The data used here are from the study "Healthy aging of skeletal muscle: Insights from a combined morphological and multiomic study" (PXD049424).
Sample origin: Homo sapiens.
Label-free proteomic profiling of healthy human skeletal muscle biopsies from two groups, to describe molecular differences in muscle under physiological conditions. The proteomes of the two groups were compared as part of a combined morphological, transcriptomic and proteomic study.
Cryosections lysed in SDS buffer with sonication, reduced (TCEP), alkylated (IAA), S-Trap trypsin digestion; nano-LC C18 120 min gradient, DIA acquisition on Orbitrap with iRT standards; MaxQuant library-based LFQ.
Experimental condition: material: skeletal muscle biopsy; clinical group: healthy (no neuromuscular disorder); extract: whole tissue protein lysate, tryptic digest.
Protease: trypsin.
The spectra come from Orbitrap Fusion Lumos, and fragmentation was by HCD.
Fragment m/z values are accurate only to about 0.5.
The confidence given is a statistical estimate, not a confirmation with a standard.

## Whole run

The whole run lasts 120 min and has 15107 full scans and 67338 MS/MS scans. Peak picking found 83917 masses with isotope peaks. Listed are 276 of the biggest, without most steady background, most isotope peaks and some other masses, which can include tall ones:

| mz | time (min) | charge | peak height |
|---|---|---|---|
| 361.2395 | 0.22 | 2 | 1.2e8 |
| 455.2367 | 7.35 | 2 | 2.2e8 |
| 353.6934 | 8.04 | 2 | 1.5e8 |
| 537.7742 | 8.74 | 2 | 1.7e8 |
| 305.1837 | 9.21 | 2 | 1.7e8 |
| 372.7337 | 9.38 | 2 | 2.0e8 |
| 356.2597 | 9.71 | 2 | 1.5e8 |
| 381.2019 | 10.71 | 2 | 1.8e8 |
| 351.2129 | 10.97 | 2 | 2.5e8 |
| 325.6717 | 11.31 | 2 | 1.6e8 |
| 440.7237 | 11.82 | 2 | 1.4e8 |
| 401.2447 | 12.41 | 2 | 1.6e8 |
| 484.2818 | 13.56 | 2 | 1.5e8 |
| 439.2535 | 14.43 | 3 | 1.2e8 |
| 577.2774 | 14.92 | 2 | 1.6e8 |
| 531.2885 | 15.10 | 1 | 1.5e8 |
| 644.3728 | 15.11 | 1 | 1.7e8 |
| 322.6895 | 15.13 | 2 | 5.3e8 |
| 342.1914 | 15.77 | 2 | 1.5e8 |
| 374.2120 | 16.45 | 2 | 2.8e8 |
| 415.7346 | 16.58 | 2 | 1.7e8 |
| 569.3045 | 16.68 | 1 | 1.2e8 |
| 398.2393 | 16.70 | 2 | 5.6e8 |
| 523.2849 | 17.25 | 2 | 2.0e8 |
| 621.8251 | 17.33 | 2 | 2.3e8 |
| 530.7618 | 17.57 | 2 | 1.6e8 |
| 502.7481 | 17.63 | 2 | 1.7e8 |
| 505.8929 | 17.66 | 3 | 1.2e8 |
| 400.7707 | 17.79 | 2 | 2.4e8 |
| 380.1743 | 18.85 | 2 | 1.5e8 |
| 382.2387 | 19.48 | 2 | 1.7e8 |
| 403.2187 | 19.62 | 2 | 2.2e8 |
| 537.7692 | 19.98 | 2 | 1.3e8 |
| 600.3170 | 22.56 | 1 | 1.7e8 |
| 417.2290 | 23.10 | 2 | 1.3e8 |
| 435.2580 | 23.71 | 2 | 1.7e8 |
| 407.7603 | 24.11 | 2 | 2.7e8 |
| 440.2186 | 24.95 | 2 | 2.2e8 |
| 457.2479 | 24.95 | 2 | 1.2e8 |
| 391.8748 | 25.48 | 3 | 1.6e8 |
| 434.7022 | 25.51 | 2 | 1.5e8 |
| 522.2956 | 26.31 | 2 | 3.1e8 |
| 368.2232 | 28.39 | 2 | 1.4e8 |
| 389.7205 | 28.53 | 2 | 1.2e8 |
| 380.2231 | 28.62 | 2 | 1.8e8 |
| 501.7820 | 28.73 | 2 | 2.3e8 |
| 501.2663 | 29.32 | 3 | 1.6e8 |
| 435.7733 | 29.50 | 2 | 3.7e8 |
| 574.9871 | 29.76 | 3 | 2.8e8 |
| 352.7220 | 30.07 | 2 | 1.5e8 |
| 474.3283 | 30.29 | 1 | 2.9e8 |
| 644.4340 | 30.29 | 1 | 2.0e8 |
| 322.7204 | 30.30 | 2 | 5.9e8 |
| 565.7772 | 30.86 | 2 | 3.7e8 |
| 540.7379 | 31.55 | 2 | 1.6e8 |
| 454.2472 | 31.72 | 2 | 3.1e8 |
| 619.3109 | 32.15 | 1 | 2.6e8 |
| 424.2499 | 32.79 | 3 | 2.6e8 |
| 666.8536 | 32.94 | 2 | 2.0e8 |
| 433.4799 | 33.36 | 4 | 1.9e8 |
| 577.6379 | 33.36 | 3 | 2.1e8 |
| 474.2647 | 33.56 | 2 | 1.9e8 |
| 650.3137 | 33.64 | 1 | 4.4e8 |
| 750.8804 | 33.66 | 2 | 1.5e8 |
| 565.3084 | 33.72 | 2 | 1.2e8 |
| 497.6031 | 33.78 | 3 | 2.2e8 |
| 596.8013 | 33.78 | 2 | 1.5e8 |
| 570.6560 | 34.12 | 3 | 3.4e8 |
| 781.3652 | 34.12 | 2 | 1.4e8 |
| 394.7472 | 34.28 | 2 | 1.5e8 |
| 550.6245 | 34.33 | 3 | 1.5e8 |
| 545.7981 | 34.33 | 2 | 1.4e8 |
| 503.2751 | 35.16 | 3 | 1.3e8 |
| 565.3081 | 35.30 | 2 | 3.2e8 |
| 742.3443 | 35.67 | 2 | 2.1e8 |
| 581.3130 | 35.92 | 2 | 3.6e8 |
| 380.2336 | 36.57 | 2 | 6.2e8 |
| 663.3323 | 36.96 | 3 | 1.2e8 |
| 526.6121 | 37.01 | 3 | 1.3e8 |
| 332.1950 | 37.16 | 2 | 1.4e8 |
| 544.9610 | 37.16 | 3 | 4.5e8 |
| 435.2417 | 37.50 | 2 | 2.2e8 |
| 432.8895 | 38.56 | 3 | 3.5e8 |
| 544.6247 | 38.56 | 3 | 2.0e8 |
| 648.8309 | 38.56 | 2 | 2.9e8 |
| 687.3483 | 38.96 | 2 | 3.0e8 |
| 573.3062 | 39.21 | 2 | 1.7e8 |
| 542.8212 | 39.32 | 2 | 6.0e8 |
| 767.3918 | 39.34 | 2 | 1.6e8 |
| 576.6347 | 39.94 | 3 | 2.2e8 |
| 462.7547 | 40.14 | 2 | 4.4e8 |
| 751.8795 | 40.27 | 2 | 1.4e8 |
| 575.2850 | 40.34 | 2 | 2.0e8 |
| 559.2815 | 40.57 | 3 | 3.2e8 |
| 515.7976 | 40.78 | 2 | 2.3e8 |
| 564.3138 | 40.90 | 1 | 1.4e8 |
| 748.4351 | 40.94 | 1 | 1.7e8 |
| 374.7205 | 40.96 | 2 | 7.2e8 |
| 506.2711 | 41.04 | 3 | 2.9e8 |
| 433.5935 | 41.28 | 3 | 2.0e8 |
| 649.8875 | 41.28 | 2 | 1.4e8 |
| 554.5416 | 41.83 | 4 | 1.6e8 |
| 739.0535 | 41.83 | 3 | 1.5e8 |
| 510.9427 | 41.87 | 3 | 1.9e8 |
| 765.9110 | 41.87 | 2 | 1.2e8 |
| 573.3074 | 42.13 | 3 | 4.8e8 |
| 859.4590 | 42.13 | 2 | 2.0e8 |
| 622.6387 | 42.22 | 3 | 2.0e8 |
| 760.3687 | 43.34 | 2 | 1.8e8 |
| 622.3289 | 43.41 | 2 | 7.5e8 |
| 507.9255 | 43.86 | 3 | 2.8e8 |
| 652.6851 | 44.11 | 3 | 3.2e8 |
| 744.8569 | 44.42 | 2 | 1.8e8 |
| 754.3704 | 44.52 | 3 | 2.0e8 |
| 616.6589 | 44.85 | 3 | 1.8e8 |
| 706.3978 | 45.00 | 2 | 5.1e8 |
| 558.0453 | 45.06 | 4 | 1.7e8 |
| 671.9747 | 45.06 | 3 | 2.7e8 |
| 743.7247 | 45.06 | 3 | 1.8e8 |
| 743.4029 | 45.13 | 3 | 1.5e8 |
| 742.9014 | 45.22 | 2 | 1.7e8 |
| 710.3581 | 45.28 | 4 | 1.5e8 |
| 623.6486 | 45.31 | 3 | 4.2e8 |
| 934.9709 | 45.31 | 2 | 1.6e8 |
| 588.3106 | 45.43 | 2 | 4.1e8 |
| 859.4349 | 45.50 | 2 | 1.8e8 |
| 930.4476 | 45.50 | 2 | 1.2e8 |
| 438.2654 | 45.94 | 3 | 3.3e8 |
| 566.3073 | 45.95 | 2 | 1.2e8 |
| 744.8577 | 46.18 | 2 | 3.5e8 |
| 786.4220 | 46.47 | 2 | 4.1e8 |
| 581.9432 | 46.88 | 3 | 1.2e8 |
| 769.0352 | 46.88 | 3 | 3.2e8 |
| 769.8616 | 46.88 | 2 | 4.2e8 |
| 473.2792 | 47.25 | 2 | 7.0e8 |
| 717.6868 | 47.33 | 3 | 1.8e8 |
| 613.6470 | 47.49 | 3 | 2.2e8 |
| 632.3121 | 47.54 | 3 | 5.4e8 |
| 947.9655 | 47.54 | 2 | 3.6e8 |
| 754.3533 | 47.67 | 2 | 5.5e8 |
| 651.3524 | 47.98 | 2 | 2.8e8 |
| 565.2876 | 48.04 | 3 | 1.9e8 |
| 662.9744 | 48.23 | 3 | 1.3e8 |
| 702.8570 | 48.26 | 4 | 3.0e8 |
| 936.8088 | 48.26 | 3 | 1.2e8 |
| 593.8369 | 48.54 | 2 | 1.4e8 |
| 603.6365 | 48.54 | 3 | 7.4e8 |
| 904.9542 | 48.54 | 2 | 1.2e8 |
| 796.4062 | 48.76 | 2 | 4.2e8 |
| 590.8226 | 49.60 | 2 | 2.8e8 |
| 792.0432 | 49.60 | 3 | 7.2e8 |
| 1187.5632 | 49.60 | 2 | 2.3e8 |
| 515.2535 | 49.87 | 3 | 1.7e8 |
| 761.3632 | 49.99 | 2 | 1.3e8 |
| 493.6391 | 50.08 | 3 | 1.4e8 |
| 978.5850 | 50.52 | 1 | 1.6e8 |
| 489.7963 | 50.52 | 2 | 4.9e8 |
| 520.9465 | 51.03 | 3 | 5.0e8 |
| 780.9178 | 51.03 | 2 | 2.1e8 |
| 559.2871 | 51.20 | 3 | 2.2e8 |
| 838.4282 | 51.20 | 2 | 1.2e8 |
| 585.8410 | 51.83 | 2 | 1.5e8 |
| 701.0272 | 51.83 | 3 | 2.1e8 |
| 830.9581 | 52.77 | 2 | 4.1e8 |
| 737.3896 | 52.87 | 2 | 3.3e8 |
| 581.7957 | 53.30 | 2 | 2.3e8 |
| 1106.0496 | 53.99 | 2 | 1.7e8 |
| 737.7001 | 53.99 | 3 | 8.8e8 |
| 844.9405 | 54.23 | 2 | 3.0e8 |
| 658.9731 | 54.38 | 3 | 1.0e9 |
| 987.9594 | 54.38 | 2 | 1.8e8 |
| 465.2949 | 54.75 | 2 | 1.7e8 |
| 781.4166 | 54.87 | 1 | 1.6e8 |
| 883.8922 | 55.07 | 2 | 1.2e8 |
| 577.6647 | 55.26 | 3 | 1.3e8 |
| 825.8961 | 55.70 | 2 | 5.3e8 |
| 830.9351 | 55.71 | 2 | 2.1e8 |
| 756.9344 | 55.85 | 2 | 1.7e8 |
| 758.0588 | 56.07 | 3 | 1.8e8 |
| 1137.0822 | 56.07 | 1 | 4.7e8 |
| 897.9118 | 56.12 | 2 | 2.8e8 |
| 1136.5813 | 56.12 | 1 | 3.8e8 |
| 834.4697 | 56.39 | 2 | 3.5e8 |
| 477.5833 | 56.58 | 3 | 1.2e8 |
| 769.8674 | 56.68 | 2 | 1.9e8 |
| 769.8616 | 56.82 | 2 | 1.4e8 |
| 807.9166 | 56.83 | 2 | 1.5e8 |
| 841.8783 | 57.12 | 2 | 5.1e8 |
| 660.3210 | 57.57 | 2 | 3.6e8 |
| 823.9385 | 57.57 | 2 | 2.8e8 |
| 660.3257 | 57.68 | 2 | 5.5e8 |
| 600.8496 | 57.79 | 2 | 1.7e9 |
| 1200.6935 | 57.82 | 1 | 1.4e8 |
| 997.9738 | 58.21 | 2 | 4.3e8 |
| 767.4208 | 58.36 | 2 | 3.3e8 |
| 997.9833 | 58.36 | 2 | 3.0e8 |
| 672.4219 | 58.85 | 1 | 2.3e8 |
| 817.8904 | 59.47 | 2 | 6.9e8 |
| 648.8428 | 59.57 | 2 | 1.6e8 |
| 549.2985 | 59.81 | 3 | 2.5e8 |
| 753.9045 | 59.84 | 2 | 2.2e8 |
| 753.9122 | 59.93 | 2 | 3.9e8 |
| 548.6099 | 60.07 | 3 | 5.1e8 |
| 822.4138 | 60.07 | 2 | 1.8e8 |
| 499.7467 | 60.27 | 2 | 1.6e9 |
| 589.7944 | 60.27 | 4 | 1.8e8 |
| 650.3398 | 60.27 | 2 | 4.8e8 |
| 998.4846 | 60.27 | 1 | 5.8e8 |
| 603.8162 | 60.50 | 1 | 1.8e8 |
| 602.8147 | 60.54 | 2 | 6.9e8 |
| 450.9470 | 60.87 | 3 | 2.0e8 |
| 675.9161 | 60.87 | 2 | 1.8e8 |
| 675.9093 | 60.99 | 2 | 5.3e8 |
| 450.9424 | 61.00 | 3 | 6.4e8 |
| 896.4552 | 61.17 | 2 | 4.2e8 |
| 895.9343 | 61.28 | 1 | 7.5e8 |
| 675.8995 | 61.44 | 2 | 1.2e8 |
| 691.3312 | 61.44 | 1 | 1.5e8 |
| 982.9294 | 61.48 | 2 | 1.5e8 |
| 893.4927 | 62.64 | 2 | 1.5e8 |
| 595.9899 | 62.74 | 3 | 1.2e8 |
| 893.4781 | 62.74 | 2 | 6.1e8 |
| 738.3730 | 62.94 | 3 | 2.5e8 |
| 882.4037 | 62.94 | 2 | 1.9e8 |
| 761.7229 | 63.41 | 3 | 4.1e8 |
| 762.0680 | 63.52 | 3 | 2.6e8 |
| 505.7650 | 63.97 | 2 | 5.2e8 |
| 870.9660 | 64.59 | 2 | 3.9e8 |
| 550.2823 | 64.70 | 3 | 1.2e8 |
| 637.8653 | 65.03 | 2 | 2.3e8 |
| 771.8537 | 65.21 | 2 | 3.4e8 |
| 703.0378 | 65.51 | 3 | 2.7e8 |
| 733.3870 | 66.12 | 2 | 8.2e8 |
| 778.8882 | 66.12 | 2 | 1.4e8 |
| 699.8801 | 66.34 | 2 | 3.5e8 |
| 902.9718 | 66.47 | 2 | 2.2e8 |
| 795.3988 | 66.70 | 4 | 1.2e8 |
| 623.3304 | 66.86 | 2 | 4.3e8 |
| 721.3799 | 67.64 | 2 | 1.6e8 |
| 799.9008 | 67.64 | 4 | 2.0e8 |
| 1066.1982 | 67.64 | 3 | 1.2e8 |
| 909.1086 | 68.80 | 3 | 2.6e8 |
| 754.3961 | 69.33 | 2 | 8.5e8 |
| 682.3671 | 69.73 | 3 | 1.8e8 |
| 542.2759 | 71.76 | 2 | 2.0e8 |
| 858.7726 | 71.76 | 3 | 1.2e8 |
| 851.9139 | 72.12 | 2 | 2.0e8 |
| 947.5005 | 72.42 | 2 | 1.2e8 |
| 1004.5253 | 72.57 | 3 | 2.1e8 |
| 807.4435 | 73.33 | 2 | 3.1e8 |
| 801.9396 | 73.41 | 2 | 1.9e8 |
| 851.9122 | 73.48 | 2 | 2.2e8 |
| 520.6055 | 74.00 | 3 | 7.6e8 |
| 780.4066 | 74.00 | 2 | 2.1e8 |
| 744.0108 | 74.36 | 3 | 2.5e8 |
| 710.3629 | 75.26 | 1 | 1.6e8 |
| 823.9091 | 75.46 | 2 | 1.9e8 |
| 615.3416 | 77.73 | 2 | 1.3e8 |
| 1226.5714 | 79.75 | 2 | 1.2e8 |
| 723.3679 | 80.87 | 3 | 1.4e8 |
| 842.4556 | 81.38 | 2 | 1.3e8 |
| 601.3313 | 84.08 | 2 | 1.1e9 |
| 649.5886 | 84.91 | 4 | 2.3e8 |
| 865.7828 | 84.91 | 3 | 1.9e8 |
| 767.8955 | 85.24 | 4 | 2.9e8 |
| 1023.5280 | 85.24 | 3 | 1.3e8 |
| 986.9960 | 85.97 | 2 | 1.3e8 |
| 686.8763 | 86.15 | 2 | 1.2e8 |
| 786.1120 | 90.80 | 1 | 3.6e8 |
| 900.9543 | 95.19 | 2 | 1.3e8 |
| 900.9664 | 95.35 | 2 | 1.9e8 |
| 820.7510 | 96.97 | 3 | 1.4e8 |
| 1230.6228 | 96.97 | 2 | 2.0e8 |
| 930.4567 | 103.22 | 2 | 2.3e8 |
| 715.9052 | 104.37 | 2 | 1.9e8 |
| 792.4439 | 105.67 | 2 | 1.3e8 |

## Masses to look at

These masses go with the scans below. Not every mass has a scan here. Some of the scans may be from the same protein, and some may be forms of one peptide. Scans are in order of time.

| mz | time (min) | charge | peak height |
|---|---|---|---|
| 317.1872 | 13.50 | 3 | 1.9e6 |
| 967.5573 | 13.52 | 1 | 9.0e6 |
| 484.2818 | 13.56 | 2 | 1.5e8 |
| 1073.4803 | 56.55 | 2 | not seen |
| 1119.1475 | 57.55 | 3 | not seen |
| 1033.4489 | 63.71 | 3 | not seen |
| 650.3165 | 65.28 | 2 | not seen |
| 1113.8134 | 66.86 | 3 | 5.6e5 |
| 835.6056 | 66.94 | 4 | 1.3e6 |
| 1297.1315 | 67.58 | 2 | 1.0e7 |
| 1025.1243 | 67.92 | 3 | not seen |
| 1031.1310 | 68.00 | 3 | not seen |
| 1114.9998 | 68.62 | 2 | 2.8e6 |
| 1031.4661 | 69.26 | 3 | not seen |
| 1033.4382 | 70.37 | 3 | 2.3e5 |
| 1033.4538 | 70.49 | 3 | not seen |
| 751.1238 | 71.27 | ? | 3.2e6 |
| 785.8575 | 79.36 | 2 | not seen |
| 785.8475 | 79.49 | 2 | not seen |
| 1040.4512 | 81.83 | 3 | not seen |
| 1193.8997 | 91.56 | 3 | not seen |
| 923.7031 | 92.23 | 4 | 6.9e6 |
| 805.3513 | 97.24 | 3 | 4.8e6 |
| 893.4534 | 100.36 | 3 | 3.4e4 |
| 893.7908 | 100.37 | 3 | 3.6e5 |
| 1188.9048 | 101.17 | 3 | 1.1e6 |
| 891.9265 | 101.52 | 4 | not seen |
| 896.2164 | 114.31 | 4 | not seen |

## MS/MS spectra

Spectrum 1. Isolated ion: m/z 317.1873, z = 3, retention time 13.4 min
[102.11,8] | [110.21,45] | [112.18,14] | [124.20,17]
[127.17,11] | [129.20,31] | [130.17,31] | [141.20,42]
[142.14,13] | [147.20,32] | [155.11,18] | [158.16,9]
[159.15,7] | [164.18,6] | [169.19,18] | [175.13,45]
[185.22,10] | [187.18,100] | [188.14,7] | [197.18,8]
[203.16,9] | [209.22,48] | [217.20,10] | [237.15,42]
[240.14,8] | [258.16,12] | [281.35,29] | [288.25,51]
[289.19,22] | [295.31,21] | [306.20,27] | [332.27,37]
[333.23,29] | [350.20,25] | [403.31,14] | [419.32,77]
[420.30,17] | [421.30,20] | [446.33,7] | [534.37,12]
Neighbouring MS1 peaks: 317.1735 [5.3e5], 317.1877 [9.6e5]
Marked peaks: y1 +K = 147.20, y3 +GE = 333.23, y4 +L = 446.33, b2 +HV = 237.15, b3 +L = 350.20, b4 +A = 421.30, y1-H2O = 129.20, y2-H2O = 258.16, b3-H2O = 332.27, b4-H2O = 403.31, a2 = 209.22, immonium H = 110.21
Sequence: HVLAT(-h2o)LGEK - 85%

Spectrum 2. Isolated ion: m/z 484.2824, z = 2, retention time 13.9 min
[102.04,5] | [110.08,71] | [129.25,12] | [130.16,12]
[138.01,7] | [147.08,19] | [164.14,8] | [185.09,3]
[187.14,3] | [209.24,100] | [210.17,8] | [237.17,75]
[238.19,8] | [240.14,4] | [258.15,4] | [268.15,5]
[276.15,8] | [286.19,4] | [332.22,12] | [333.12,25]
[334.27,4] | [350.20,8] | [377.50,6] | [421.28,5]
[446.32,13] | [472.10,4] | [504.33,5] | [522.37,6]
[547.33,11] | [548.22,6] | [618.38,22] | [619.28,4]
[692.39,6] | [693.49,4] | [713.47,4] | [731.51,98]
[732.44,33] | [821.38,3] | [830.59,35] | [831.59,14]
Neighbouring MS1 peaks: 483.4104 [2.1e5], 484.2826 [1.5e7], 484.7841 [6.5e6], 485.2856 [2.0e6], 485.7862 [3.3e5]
Against scan 1, the neutral mass is about 18.01 Da heavier. Shared peaks include scan 1's b2, b3, b4, y1, y3 and y4.
Marked peaks: y1 +K = 147.08, y2 +E = 276.15, y3 +G = 333.12, y4 +L = 446.32, y5 +T = 547.33, y6 +A = 618.38, y7 +L = 731.51, y8 +V = 830.59, b2 +HV = 237.17, b3 +L = 350.20, b4 +A = 421.28, b5 +T = 522.37, b7 +LG = 692.39, b8 +E = 821.38, y1-H2O = 129.25, y1-NH3 = 130.16, y2-H2O = 258.15, y7-H2O = 713.47, b3-H2O = 332.22, b5-H2O = 504.33, a2 = 209.24, y6+i = 619.28, y7+i = 732.44, y8+i = 831.59
Sequence: HVLATLGEK - 99%

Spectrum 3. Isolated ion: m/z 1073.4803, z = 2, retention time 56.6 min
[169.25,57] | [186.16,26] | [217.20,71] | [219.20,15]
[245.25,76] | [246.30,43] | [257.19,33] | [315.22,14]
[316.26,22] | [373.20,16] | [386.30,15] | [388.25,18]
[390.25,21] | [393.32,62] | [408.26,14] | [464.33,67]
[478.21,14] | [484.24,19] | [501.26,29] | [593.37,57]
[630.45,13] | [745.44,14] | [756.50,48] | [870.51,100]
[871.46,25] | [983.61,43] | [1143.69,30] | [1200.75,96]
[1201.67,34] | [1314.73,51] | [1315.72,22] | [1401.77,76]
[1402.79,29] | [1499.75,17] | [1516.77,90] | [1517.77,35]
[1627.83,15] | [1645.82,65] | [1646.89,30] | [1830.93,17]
Marked peaks: y2 +VK = 246.30, y3 +F = 393.32, y4 +A = 464.33, y5 +E = 593.37, y6 +Y = 756.50, y7 +N = 870.51, y8 +I = 983.61, y9 +C(cam) = 1143.69, y10 +G = 1200.75, y11 +N = 1314.73, y12 +S = 1401.77, y13 +D = 1516.77, y14 +E = 1645.82, y16 +GQ = 1830.93, b2 +LM = 245.25, b3 +A = 316.26, b4 +G = 373.20, b5 +Q = 501.26, b6 +E = 630.45, b7 +D = 745.44, y13-NH3 = 1499.75, y14-H2O = 1627.83, b5-NH3 = 484.24, a2 = 217.20, y7+i = 871.46, y10+i = 1201.67, y11+i = 1315.72, y12+i = 1402.79, y13+i = 1517.77, y14+i = 1646.89
Sequence: LMAGQEDSNGC(cam)INYEAFVK - 99%

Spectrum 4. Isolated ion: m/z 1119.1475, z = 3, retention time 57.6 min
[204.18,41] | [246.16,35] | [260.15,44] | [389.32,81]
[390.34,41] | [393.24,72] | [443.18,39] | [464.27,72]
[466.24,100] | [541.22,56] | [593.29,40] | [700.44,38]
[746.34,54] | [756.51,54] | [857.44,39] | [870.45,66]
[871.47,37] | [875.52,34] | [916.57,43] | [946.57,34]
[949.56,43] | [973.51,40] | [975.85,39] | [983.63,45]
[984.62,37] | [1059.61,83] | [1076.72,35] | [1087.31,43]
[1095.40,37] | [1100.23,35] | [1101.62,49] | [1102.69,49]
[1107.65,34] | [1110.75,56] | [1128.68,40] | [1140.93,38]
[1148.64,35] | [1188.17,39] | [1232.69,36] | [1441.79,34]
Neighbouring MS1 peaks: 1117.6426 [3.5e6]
Relative to scan 3, the neutral mass is about 1209.47 Da heavier. The peaks in common include that scan's y2, y3, y4, y5, y6, y7 and y8.
Marked peaks: y2 +VK = 246.16, y3 +F = 393.24, y4 +A = 464.27, y5 +E = 593.29, y6 +Y = 756.51, y7 +N = 870.45, y8 +I = 983.63, b2 +MK = 260.15, b3 +E = 389.32, b6 +EEV = 746.34, b7 +E = 875.52, b8 +A = 946.57, b9 +L = 1059.61, y7+i = 871.47
Sequence: MKEEEVEALM(ox)AGQEDSNGC(gsh)INYEAFVK - 75%

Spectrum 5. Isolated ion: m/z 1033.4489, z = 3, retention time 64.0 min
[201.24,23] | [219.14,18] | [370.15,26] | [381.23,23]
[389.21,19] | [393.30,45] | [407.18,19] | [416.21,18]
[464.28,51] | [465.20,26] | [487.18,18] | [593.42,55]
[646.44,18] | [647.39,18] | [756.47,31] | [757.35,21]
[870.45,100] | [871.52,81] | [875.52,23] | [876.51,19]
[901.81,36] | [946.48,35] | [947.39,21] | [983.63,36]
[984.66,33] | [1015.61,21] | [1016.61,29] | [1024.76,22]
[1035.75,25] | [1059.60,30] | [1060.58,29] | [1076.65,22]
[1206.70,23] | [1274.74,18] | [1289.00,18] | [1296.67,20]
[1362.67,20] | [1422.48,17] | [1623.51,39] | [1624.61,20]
Marked peaks: y3 +FVK = 393.30, y4 +A = 464.28, y5 +E = 593.42, y6 +Y = 756.47, y7 +N = 870.45, y8 +I = 983.63, b3 +MKE = 389.21, b5 +EE = 647.39, b7 +VE = 875.52, b8 +A = 946.48, b9 +L = 1059.60, b10 +M(ox) = 1206.70, b8+i = 947.39
Sequence: MKEEEVEALM(ox)AGQEDSNGC(triox)INYEAFVK - 35%

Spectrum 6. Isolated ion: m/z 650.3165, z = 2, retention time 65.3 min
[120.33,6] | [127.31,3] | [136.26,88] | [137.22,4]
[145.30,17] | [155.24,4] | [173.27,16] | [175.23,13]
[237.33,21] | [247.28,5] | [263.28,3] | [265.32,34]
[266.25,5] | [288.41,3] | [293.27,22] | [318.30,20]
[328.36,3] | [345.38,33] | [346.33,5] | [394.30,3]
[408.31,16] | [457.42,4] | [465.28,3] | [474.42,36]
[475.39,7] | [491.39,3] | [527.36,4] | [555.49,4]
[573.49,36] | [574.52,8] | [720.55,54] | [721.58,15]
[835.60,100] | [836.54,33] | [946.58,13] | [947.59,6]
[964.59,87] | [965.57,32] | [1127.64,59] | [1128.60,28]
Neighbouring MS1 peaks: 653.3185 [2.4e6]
Marked peaks: y1 +R = 175.23, y2 +L = 288.41, y3 +G = 345.38, y4 +E = 474.42, y5 +V = 573.49, y6 +F = 720.55, y7 +D = 835.60, y8 +E = 964.59, y9 +Y = 1127.64, b2 +AT = 173.27, b4 +YE = 465.28, y3-NH3 = 328.36, y4-NH3 = 457.42, y5-H2O = 555.49, y8-H2O = 946.58, b2-H2O = 155.24, b3-H2O = 318.30, a2 = 145.30, immonium F = 120.33, immonium Y = 136.26, y4+i = 475.39, y5+i = 574.52, y6+i = 721.58, y7+i = 836.54, y8+i = 965.57, y9+i = 1128.60
Sequence: ATYEDFVEGLR - 99%

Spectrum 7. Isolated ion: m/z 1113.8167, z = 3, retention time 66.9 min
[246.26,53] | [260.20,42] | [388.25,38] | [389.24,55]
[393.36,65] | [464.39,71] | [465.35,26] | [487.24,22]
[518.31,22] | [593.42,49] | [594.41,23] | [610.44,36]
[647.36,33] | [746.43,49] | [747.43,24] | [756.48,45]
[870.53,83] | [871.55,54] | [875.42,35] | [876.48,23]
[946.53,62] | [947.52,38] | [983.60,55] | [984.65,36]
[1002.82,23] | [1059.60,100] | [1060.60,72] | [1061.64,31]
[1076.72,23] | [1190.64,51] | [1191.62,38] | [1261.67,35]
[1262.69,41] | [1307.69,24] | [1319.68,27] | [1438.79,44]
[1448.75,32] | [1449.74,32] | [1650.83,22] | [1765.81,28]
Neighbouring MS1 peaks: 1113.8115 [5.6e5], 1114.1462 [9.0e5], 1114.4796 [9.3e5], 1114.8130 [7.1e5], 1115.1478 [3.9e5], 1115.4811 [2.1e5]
Relative to scan 3, the neutral mass is about 1193.48 Da heavier. Shared peaks include that scan's y2, y3, y4, y5, y6, y7 and y8.
Marked peaks: y2 +VK = 246.26, y3 +F = 393.36, y4 +A = 464.39, y5 +E = 593.42, y6 +Y = 756.48, y7 +N = 870.53, y8 +I = 983.60, y10 +GC(gsh) = 1448.75, b2 +MK = 260.20, b3 +E = 389.24, b4 +E = 518.31, b5 +E = 647.36, b6 +V = 746.43, b7 +E = 875.42, b9 +AL = 1059.60, b10 +M = 1190.64, b11 +A = 1261.67, b23²⁺ = 1438.79, b8 or b17²⁺ = 946.53, y15-H2O²⁺ or y15-NH3²⁺ = 1002.82, y4+i = 465.35, y5+i = 594.41, b6+i = 747.43, y7+i = 871.55, b7+i = 876.48, y8+i = 984.65, b9+i = 1060.60, b10+i = 1191.62, y10+i = 1449.74
Sequence: MKEEEVEALMAGQEDSNGC(gsh)INYEAFVK - 85%

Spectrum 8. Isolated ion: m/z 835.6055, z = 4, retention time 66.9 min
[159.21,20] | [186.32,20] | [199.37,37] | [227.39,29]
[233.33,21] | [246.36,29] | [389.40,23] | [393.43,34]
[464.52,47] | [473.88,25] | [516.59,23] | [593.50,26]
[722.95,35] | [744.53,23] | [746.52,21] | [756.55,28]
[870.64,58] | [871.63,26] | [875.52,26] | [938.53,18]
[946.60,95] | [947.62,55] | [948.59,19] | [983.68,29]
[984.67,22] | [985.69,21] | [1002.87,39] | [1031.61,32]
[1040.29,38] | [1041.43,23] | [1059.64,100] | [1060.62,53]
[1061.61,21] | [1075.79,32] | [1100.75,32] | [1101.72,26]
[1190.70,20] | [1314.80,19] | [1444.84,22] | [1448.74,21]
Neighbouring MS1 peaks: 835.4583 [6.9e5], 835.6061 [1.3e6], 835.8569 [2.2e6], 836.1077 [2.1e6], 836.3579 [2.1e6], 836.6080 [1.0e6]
The same neutral mass as scan 7, at another charge and at about the same time. The peaks in common include that scan's y2, y3, y4, y5, y6, y7, y8 and y10.
Marked peaks: y2 +VK = 246.36, y3 +F = 393.43, y4 +A = 464.52, y5 +E = 593.50, y6 +Y = 756.55, y7 +N = 870.64, y8 +I = 983.68, y10 +GC(gsh) = 1448.74, y16²⁺ = 1040.29, y17²⁺ +A = 1075.79, b3 +MKE = 389.40, b6 +EEV = 746.52, b7 +E = 875.52, b8²⁺ +A = 473.88, b9 +L = 1059.64, b10 +M = 1190.70, b8 or b17²⁺ = 946.60, y7+i = 871.63, y8+i = 984.67, b9+i = 1060.62
Sequence: MKEEEVEALMAGQEDSNGC(gsh)INYEAFVK - 85%

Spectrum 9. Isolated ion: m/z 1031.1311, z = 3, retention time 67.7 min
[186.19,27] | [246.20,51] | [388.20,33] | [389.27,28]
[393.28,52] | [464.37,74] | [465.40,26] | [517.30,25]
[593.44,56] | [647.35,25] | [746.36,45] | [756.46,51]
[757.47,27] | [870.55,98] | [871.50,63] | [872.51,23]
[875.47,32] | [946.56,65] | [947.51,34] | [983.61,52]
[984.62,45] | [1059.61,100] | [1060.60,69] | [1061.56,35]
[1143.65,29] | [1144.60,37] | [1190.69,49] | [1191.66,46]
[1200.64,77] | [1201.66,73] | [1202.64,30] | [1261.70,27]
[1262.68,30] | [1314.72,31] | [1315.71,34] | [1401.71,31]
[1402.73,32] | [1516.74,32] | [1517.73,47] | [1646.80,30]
Against scan 8, this peptide measures about 248.02 Da lighter. Shared peaks include scan 8's b10, y2, y3, y4, y5, y6, y7 and y8. Shifted by that mass: that scan's y10 to 1200.64.
Marked peaks: y2 +VK = 246.20, y3 +F = 393.28, y4 +A = 464.37, y5 +E = 593.44, y6 +Y = 756.46, y7 +N = 870.55, y8 +I = 983.61, y9 +C(cam) = 1143.65, y10 +G = 1200.64, y11 +N = 1314.72, y12 +S = 1401.71, y13 +D = 1516.74, b5 = 647.35, b6 +V = 746.36, b7 +E = 875.47, b9 +AL = 1059.61, b10 +M = 1190.69, b11 +A = 1261.70, b3-H2O²⁺ = 186.19, b17²⁺ or b8 = 946.56, y4+i = 465.40, y6+i = 757.47, y7+i = 871.50, b9+i = 1060.60, b10+i = 1191.66, y10+i = 1201.66, y12+i = 1402.73
Sequence: MKEEEVEALMAGQEDSNGC(cam)INYEAFVK - 99%

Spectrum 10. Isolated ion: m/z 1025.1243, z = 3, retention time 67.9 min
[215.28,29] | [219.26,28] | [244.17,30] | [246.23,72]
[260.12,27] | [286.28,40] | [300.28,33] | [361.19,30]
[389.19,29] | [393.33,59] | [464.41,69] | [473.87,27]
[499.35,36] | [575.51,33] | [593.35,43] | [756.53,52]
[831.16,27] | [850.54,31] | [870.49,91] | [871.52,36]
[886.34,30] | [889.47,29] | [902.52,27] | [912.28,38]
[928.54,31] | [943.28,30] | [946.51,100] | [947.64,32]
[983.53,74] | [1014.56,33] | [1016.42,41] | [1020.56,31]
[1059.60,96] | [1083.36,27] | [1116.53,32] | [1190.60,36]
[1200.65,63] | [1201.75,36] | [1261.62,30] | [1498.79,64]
Marked peaks: none made
Sequence: no peptide assigned

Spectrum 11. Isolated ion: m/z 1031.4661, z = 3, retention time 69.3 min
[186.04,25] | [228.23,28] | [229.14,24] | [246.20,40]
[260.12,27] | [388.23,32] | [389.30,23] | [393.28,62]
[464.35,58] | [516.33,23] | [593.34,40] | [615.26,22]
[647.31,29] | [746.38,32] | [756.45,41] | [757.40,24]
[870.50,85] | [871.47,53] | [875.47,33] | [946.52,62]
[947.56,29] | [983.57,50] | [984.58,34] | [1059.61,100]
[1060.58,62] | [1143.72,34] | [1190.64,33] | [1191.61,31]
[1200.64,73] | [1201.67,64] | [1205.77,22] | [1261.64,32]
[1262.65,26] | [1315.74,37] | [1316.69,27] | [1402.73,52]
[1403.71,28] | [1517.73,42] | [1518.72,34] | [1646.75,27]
Relative to scan 9, the neutral mass is about 1.01 Da heavier. Shared peaks include that scan's y3, y4, y5, y6, y7, y8, y9 and y10.
Marked peaks: y2 +VK = 246.20, y3 +F = 393.28, y4 +A = 464.35, y5 +E = 593.34, y6 +Y = 756.45, y7 +N = 870.50, y8 +I = 983.57, y9 +C(cam) = 1143.72, y10 +G = 1200.64, y11 +N(deam) = 1315.74, y12 +S = 1402.73, y13 +D = 1517.73, y14 +E = 1646.75, b2 +MK = 260.12, b5 +EEE = 647.31, b6 +V = 746.38, b7 +E = 875.47, b8 +A = 946.52, b9 +L = 1059.61, b10 +M = 1190.64, b11 +A = 1261.64, y2-H2O = 228.23, y6+i = 757.40, y7+i = 871.47, b8+i = 947.56, y8+i = 984.58, b9+i = 1060.58, b10+i = 1191.61, y10+i = 1201.67, b11+i = 1262.65, y11+i = 1316.69, y12+i = 1403.71, y13+i = 1518.72
Sequence: MKEEEVEALMAGQEDSN(deam)GC(cam)INYEAFVK - 80%

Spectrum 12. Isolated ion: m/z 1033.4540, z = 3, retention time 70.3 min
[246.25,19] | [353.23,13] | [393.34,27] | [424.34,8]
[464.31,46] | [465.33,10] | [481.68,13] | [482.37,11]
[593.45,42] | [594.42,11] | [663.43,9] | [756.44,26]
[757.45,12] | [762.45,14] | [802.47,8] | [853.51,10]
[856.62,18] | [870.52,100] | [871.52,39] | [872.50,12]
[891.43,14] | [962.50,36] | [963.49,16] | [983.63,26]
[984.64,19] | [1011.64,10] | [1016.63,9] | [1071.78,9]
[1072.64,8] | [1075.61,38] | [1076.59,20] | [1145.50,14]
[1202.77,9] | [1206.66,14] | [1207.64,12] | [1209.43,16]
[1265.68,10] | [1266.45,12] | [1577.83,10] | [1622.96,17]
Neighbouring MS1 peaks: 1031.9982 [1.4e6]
Compared with scan 9, the neutral mass is about 6.97 Da heavier. The peaks in common include that scan's y2, y3, y4, y5, y6, y7 and y8.
Marked peaks: y2 +VK = 246.25, y3 +F = 393.34, y4 +A = 464.31, y5 +E = 593.45, y6 +Y = 756.44, y7 +N = 870.52, y8 +I = 983.63, b5 = 663.43, b6 +V = 762.45, b7 +E = 891.43, b8 +A = 962.50, b8²⁺ = 481.68, b9 +L = 1075.61, b10 +M = 1206.66, y7-NH3 = 853.51, y4+i = 465.33, y5+i = 594.42, y6+i = 757.45, y7+i = 871.52, b8+i = 963.49, y8+i = 984.64, b9+i = 1076.59, b10+i = 1207.64
Sequence: M(ox)KEEEVEALMAGQEDSNGC(triox)INYEAFVK - 75%

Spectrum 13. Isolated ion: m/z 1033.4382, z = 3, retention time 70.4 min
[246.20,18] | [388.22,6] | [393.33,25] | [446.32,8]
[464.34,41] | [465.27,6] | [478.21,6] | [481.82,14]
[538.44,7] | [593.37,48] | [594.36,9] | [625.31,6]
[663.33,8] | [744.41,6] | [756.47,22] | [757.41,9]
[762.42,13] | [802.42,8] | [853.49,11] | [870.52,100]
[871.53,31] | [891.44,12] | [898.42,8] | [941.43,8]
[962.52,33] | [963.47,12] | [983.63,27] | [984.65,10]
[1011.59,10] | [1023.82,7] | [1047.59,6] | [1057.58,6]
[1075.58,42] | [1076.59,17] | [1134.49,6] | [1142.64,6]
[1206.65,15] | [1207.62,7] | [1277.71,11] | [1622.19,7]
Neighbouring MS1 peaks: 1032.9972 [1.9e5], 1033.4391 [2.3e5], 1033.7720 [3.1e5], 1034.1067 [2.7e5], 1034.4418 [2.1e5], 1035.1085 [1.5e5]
Relative to scan 9, this peptide measures about 6.92 Da heavier. Recurring here: scan 9's y2, y3, y4, y5, y6, y7 and y8.
Marked peaks: y2 +VK = 246.20, y3 +F = 393.33, y4 +A = 464.34, y5 +E = 593.37, y6 +Y = 756.47, y7 +N = 870.52, y8 +I = 983.63, y9 +C(triox) = 1134.49, b5 = 663.33, b6 +V = 762.42, b7 +E = 891.44, b8 +A = 962.52, b8²⁺ = 481.82, b9 +L = 1075.58, b9²⁺ = 538.44, b10 +M = 1206.65, b11 +A = 1277.71, y7-NH3 = 853.49, b3-NH3 = 388.22, b6-H2O = 744.41, b9-H2O = 1057.58, a9 = 1047.59, y4+i = 465.27, y5+i = 594.36, y6+i = 757.41, y7+i = 871.53, b8+i = 963.47, y8+i = 984.65, b9+i = 1076.59, b10+i = 1207.62
Sequence: M(ox)KEEEVEALMAGQEDSNGC(triox)INYEAFVK - 85%

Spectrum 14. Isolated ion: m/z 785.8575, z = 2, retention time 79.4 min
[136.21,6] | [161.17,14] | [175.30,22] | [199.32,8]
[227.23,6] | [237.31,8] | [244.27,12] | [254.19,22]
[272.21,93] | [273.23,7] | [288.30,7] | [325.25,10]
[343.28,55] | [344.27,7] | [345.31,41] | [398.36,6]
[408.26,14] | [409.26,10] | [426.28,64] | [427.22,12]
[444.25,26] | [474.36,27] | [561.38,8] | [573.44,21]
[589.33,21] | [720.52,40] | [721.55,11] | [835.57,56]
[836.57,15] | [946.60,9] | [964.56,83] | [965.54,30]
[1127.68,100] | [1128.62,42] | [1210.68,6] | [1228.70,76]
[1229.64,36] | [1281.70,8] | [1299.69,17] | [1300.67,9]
Against scan 6, this peptide measures about 271.08 Da heavier. The peaks in common include that scan's y2, y3, y4, y5, y6, y7, y8 and y9. Shifted by that mass: scan 6's b2 to 444.25 (b4 here).
Marked peaks: y1 +R = 175.30, y2 +L = 288.30, y3 +G = 345.31, y4 +E = 474.36, y5 +V = 573.44, y6 +F = 720.52, y7 +D = 835.57, y8 +E = 964.56, y9 +Y = 1127.68, y10 +T = 1228.70, y11 +A = 1299.69, b2 +(fo)-DQ = 272.21, b3 +A = 343.28, b4 +T = 444.25, y8-H2O = 946.60, y10-H2O = 1210.68, y11-H2O = 1281.70, b2-H2O = 254.19, b3-H2O = 325.25, b4-H2O = 426.28, b5-H2O = 589.33, a2 = 244.27, immonium Y = 136.21, y6+i = 721.55, y7+i = 836.57, y8+i = 965.54, y9+i = 1128.62, y10+i = 1229.64, y11+i = 1300.67
Sequence: (fo)-DQATYEDFVEGLR - 80%

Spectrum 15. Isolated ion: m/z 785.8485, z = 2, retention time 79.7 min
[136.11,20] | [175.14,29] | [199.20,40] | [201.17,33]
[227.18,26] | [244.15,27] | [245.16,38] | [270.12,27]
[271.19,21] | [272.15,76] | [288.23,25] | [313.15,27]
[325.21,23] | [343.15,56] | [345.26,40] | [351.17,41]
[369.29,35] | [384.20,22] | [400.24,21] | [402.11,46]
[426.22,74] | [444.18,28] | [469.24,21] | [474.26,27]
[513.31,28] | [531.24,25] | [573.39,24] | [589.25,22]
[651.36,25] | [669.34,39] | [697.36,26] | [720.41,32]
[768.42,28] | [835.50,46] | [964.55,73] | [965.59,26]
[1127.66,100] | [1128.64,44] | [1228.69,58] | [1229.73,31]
Against scan 6, the neutral mass is about 271.06 Da heavier. Shared peaks include that scan's y2, y3, y4, y5, y6, y7, y8 and y9. Moved by the same mass: scan 6's b2 to 444.18 (b4 here).
Marked peaks: y1 +R = 175.14, y2 +L = 288.23, y3 +G = 345.26, y4 +E = 474.26, y5 +V = 573.39, y6 +F = 720.41, y7 +D = 835.50, y8 +E = 964.55, y9 +Y = 1127.66, y10 +T = 1228.69, b2 +(fo)-DQ = 272.15, b3 +A = 343.15, b4 +T = 444.18, b3-H2O = 325.21, b4-H2O = 426.22, b5-H2O = 589.25, a2 = 244.15, immonium Y = 136.11, y8+i = 965.59, y9+i = 1128.64, y10+i = 1229.73
Sequence: (fo)-DQATYEDFVEGLR - 80%

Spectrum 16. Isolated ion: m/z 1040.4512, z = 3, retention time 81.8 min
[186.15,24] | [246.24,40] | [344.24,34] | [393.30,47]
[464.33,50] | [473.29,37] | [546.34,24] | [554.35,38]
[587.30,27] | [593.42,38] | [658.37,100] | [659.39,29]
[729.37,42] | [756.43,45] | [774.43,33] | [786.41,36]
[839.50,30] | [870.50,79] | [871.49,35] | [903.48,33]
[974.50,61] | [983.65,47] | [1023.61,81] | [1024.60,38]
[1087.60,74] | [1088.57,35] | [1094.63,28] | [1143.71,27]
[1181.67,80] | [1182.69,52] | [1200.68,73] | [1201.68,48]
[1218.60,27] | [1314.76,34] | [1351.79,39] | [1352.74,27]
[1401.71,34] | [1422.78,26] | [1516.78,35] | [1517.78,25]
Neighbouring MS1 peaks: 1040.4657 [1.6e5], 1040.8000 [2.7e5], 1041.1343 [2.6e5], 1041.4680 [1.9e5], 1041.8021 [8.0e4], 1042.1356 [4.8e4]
Marked peaks: y2 +VK = 246.24, y3 +F = 393.30, y4 +A = 464.33, y5 +E = 593.42, y6 +Y = 756.43, y7 +N = 870.50, y8 +I = 983.65, y9 +C(cam) = 1143.71, y10 +G = 1200.68, y11 +N = 1314.76, y12 +S = 1401.71, y13 +D = 1516.78, b4 = 546.34, b6 +EV = 774.43, b8 +EA = 974.50, b9 +L = 1087.60, b10 +M = 1218.60, b7 or b16²⁺ = 903.48, y7+i = 871.49, b9+i = 1088.57, y10+i = 1201.68, y13+i = 1517.78
Sequence: MK(fo)EEEVEALMAGQEDSNGC(cam)INYEAFVK - 40%; else (fo)-MKEEEVEALMAGQEDSNGC(cam)INYEAFVK - 15%
Localization is not certain.

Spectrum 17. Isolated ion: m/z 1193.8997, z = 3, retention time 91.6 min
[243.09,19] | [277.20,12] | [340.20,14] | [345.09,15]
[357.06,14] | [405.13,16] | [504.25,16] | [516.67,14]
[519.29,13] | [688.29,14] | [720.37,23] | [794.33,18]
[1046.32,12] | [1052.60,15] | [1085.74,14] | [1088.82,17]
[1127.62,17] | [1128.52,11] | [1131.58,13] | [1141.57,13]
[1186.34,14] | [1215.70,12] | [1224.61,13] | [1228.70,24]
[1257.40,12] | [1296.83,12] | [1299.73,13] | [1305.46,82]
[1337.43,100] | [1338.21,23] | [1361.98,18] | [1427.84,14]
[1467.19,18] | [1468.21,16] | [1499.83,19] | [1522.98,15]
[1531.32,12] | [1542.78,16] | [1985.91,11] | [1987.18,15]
Against scan 6, the neutral mass is about 2280.06 Da heavier. Recurring here: scan 6's y3, y6 and y9.
Marked peaks: y3 +GLR = 345.09, y6 +FVE = 720.37, y9 +YED = 1127.62, y10 +T = 1228.70, y11 +A = 1299.73, y12 +Q = 1427.84, y13 +D = 1542.78, y17 = 1985.91, y19²⁺ +AI = 1085.74, y23²⁺ = 1337.43, y25²⁺ +FL = 1467.19, y26²⁺ +Q = 1531.32, b2 +IE = 243.09, b4 +FE = 519.29, b6 +QF = 794.33, y9+i = 1128.52
Sequence: IEFEQFLPM(ox)MQAISNNKDQATYEDFVEGLR - 50%; else IEFEQFLPMM(ox)QAISNNKDQATYEDFVEGLR - 40%
Localization is not certain.

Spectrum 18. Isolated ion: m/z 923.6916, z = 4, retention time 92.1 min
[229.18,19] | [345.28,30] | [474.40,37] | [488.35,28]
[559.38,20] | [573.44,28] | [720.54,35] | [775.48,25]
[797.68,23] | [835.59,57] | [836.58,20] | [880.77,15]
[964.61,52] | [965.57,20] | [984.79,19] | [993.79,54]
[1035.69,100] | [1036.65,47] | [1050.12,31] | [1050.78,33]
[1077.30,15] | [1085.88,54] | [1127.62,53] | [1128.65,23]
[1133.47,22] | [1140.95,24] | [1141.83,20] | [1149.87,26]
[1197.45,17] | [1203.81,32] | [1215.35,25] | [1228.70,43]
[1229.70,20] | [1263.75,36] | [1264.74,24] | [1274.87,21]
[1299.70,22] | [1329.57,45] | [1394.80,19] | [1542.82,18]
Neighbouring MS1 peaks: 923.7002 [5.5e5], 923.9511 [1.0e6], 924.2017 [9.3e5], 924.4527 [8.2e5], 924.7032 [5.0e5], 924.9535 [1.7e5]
Against scan 6, the neutral mass is about 2392.12 Da heavier. Shared peaks include that scan's y3, y4, y5, y6, y7, y8 and y9.
Marked peaks: y3 +GLR = 345.28, y4 +E = 474.40, y5 +V = 573.44, y6 +F = 720.54, y7 +D = 835.59, y8 +E = 964.61, y9 +Y = 1127.62, y10 +T = 1228.70, y11 +A = 1299.70, y13 +DQ = 1542.82, y17²⁺ = 993.79, y18²⁺ +I = 1050.12, y19²⁺ +A = 1085.88, y20²⁺ +Q = 1149.87, y21²⁺ +M = 1215.35, y23²⁺ +PM = 1329.57, b6 = 775.48, b8 +FL = 1035.69, b10 +PM = 1263.75, b11 +M = 1394.80, b13²⁺ +QA = 797.68, b19²⁺ = 1133.47, b20²⁺ +Q = 1197.45, y17-H2O²⁺ = 984.79, y7+i = 836.58, y8+i = 965.57, b8+i = 1036.65, y9+i = 1128.65, y10+i = 1229.70, b10+i = 1264.74
Sequence: KIEFEQFLPMMQAISNNKDQATYEDFVEGLR - 90%

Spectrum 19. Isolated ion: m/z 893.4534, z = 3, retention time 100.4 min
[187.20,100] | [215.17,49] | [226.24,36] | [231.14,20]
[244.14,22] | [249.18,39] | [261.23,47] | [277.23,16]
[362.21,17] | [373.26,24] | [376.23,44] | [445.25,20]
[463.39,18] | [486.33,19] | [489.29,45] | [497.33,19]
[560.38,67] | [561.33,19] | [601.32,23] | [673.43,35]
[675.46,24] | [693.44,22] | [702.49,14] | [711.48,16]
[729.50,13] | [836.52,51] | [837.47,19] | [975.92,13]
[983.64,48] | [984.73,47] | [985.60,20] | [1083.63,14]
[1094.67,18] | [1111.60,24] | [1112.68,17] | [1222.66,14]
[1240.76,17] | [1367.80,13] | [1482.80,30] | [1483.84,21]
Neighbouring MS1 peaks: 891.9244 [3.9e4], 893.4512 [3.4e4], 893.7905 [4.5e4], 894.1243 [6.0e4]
Marked peaks: y2 +NK = 261.23, y3 +D = 376.23, y4 +L = 489.29, y5 +A = 560.38, y6 +L = 673.43, y7 +Y = 836.52, y8 +F = 983.64, y9 +Q = 1111.60, y11 +QQ = 1367.80, y12 +D = 1482.80, b2 +TI = 215.17, b3 +F = 362.21, b4 +T = 463.39, b9 = 1083.63, y2-NH3 = 244.14, y9-NH3 = 1094.67, y10-NH3 = 1222.66, y11-H2O²⁺ = 675.46, b4-H2O = 445.25, b6-H2O = 693.44, a2 = 187.20, b6 or b12-H2O²⁺ = 711.48, y5+i = 561.33, y7+i = 837.47, y9+i = 1112.68, y12+i = 1483.84
Sequence: TIFTFTPQFIDQQQFYLALDNK - 99%

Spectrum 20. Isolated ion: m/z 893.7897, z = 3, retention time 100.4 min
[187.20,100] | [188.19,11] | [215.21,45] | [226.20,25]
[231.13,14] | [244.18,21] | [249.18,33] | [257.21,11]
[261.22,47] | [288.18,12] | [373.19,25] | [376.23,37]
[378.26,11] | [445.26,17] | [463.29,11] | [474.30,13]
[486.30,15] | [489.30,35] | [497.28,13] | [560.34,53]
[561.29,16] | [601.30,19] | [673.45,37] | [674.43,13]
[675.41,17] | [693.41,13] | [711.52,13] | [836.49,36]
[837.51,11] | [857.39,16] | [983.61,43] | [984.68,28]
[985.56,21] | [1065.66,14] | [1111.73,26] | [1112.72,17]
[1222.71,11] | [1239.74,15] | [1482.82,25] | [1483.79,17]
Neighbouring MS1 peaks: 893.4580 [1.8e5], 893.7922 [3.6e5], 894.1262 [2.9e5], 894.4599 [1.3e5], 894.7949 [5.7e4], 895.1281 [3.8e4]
Marked peaks: y2 +NK = 261.22, y3 +D = 376.23, y4 +L = 489.30, y5 +A = 560.34, y6 +L = 673.45, y7 +Y = 836.49, y8 +F = 983.61, y9 +Q = 1111.73, y10 +Q = 1239.74, y12 +DQ = 1482.82, b2 +TI = 215.21, b4 +FT = 463.29, y2-NH3 = 244.18, y10-NH3 = 1222.71, y11-H2O²⁺ = 675.41, b4-H2O = 445.26, b6-H2O = 693.41, b9-H2O = 1065.66, a2 = 187.20, b6 or b12-H2O²⁺ = 711.52, y5+i = 561.29, y6+i = 674.43, y7+i = 837.51, y9+i = 1112.72, y12+i = 1483.79
Sequence: TIFTFTPQFIDQQQFYLALDNK at M+1 - 90%

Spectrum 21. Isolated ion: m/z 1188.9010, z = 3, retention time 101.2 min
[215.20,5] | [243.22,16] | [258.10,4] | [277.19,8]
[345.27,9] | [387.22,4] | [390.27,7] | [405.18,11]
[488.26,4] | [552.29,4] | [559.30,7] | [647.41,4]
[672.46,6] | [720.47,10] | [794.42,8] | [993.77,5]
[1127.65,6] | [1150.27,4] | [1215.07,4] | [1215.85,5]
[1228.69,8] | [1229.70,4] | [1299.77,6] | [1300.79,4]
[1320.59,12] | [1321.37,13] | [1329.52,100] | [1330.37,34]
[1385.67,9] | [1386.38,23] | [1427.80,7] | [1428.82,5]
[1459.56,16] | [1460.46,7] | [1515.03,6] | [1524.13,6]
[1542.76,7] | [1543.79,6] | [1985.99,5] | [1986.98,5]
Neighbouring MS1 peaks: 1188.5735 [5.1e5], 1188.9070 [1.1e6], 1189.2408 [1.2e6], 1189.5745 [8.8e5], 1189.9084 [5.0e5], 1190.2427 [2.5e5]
Marked peaks: y3 +GLR = 345.27, y6 +FVE = 720.47, y9 +YED = 1127.65, y10 +T = 1228.69, y11 +A = 1299.77, y12 +Q = 1427.80, y13 +D = 1542.76, y17 = 1985.99, y17²⁺ = 993.77, y21²⁺ = 1215.07, y23²⁺ +PM = 1329.52, y24²⁺ +L = 1385.67, y25²⁺ +F = 1459.56, b2 +IE = 243.22, b3 +F = 390.27, b5 +EQ = 647.41, b6 +F = 794.42, a2 = 215.20, y23-NH3²⁺ or y23-H2O²⁺ = 1320.59, y10+i = 1229.70, y12+i = 1428.82, y13+i = 1543.79, y17+i = 1986.98
Sequence: IEFEQFLPMMQAISNNKDQATYEDFVEGLR at M+1 - 40%; else IEFEQFLPMMQAISN(deam)NKDQATYEDFVEGLR - 15%; else IEFEQFLPMMQAISNN(deam)KDQATYEDFVEGLR - 15%; else IEFEQFLPMMQAISNNKDQ(deam)ATYEDFVEGLR - 10%

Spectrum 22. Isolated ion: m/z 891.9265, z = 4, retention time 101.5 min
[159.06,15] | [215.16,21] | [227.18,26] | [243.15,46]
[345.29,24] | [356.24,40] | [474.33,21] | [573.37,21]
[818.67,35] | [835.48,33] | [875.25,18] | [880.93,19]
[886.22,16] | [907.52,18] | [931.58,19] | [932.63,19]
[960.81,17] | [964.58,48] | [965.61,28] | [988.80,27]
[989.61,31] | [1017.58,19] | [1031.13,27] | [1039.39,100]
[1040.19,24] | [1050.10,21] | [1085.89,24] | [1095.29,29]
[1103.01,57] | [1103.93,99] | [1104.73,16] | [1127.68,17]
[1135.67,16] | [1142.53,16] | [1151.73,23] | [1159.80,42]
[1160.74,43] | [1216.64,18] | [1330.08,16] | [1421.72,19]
Marked peaks: y3 +GLR = 345.29, y4 +E = 474.33, y5 +V = 573.37, y7 +DF = 835.48, y8 +E = 964.58, y9 +Y = 1127.68, y18²⁺ = 1050.10, y19²⁺ +A = 1085.89, b2 +IE = 243.15, b7 = 907.52, b9 +PM = 1135.67, b20-H2O²⁺ = 1159.80, a2 = 215.16, y8+i = 965.61
Sequence: IEFEQFLPMMQAISNNKDQATYEDFVEGLR at M+1 - 55%; else IEFEQFLPMMQ(deam)AISNNKDQATYEDFVEGLR - 5%; else IEFEQFLPMMQAISNNKDQ(deam)ATYEDFVEGLR - 5%; else IEFEQFLPMMQAISNN(deam)KDQATYEDFVEGLR - 5%

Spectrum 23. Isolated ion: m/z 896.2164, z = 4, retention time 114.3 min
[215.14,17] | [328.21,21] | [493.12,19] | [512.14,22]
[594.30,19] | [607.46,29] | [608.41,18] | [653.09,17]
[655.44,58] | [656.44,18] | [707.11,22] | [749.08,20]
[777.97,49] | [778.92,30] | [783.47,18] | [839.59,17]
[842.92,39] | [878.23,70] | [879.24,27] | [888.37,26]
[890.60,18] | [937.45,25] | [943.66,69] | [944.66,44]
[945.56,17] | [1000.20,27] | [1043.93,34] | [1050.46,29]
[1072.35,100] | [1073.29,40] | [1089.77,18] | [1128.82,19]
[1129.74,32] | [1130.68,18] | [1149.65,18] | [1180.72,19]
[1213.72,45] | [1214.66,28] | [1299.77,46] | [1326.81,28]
Marked peaks: y5 = 655.44, y5²⁺ = 328.21, y14²⁺ = 777.97, y15²⁺ +E = 842.92, y16²⁺ +A = 878.23, y17²⁺ +M = 943.66, y18²⁺ +L = 1000.20, y19²⁺ +S = 1043.93, y20²⁺ +G = 1072.35, y21²⁺ +L = 1128.82, b8 = 937.45, b9 +L = 1050.46, b10 +Y = 1213.72, b10²⁺ = 607.46, b11 +I = 1326.81, b13²⁺ +LG = 749.08, y10-NH3 = 1149.65, y5+i = 656.44, b10+i = 1214.66
Sequence: LPHMWGQSLYILGSLMAEGFLAPGEIDPLNRR - 90%

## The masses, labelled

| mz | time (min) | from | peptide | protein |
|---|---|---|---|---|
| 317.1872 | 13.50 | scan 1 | HVLAT(-h2o)LGEK | MYL1 (or a close relative) |
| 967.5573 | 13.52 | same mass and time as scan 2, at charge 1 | HVLATLGEK | MYL1 (or a close relative) |
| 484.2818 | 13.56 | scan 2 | HVLATLGEK | MYL1 (or a close relative) |
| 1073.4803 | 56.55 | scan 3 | LMAGQEDSNGC(cam)INYEAFVK | MYL1 (or a close relative) |
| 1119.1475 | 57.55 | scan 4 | MKEEEVEALM(ox)AGQEDSNGC(gsh)INYEAFVK (uncertain) | MYL1, if the peptide is right |
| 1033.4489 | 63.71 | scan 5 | MKEEEVEALM(ox)AGQEDSNGC(triox)INYEAFVK (only a guess) | MYL1, if the peptide is right |
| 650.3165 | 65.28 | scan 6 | ATYEDFVEGLR | MYL1 |
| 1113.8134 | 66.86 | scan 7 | MKEEEVEALMAGQEDSNGC(gsh)INYEAFVK | MYL1 |
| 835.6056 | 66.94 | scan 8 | MKEEEVEALMAGQEDSNGC(gsh)INYEAFVK | MYL1 |
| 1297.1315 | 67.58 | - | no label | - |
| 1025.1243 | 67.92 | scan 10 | no label | - |
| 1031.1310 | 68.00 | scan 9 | MKEEEVEALMAGQEDSNGC(cam)INYEAFVK | MYL1 |
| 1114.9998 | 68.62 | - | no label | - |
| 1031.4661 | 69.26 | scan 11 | MKEEEVEALMAGQEDSN(deam)GC(cam)INYEAFVK (uncertain) | MYL1, if the peptide is right |
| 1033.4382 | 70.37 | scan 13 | M(ox)KEEEVEALMAGQEDSNGC(triox)INYEAFVK | MYL1 |
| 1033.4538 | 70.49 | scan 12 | M(ox)KEEEVEALMAGQEDSNGC(triox)INYEAFVK (uncertain) | MYL1, if the peptide is right |
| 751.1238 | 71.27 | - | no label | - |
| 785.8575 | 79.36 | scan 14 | (fo)-DQATYEDFVEGLR (uncertain) | MYL1, if the peptide is right |
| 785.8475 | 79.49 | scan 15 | (fo)-DQATYEDFVEGLR (uncertain) | MYL1, if the peptide is right |
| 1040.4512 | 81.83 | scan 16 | MK(fo)EEEVEALMAGQEDSNGC(cam)INYEAFVK (only a guess) | MYL1, if the peptide is right |
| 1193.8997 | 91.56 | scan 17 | IEFEQFLPM(ox)MQAISNNKDQATYEDFVEGLR (site uncertain) | MYL1 |
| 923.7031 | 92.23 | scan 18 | KIEFEQFLPMMQAISNNKDQATYEDFVEGLR | MYL1 |
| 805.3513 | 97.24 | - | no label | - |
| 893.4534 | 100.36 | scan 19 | TIFTFTPQFIDQQQFYLALDNK | PHKA1 |
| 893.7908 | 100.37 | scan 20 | TIFTFTPQFIDQQQFYLALDNK at M+1 | PHKA1 |
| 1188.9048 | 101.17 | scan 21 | IEFEQFLPMMQAISNNKDQATYEDFVEGLR at M+1 (only a guess) | MYL1, if the peptide is right |
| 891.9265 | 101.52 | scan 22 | IEFEQFLPMMQAISNNKDQATYEDFVEGLR at M+1 (uncertain) | MYL1, if the peptide is right |
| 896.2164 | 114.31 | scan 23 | LPHMWGQSLYILGSLMAEGFLAPGEIDPLNRR | PHKA1 |

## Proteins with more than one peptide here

- Scans 1, 2, 3, 6, 7, 8, 9, 13, 17 and 18: 6 peptides of Myosin light chain 1/3, skeletal muscle isoform (MYL1, P05976). These scans cover residues 107-137 and 154-189 of its 194 residues. 2 of the peptides could also come from a close relative. Scans 4, 5, 11, 12, 14, 15, 16, 21 and 22 may belong here too.
- Scans 19, 20 and 23: 2 peptides of Phosphorylase b kinase regulatory subunit alpha, skeletal muscle isoform (PHKA1, P46020). These scans cover residues 398-429 and 516-537 of its 1223 residues.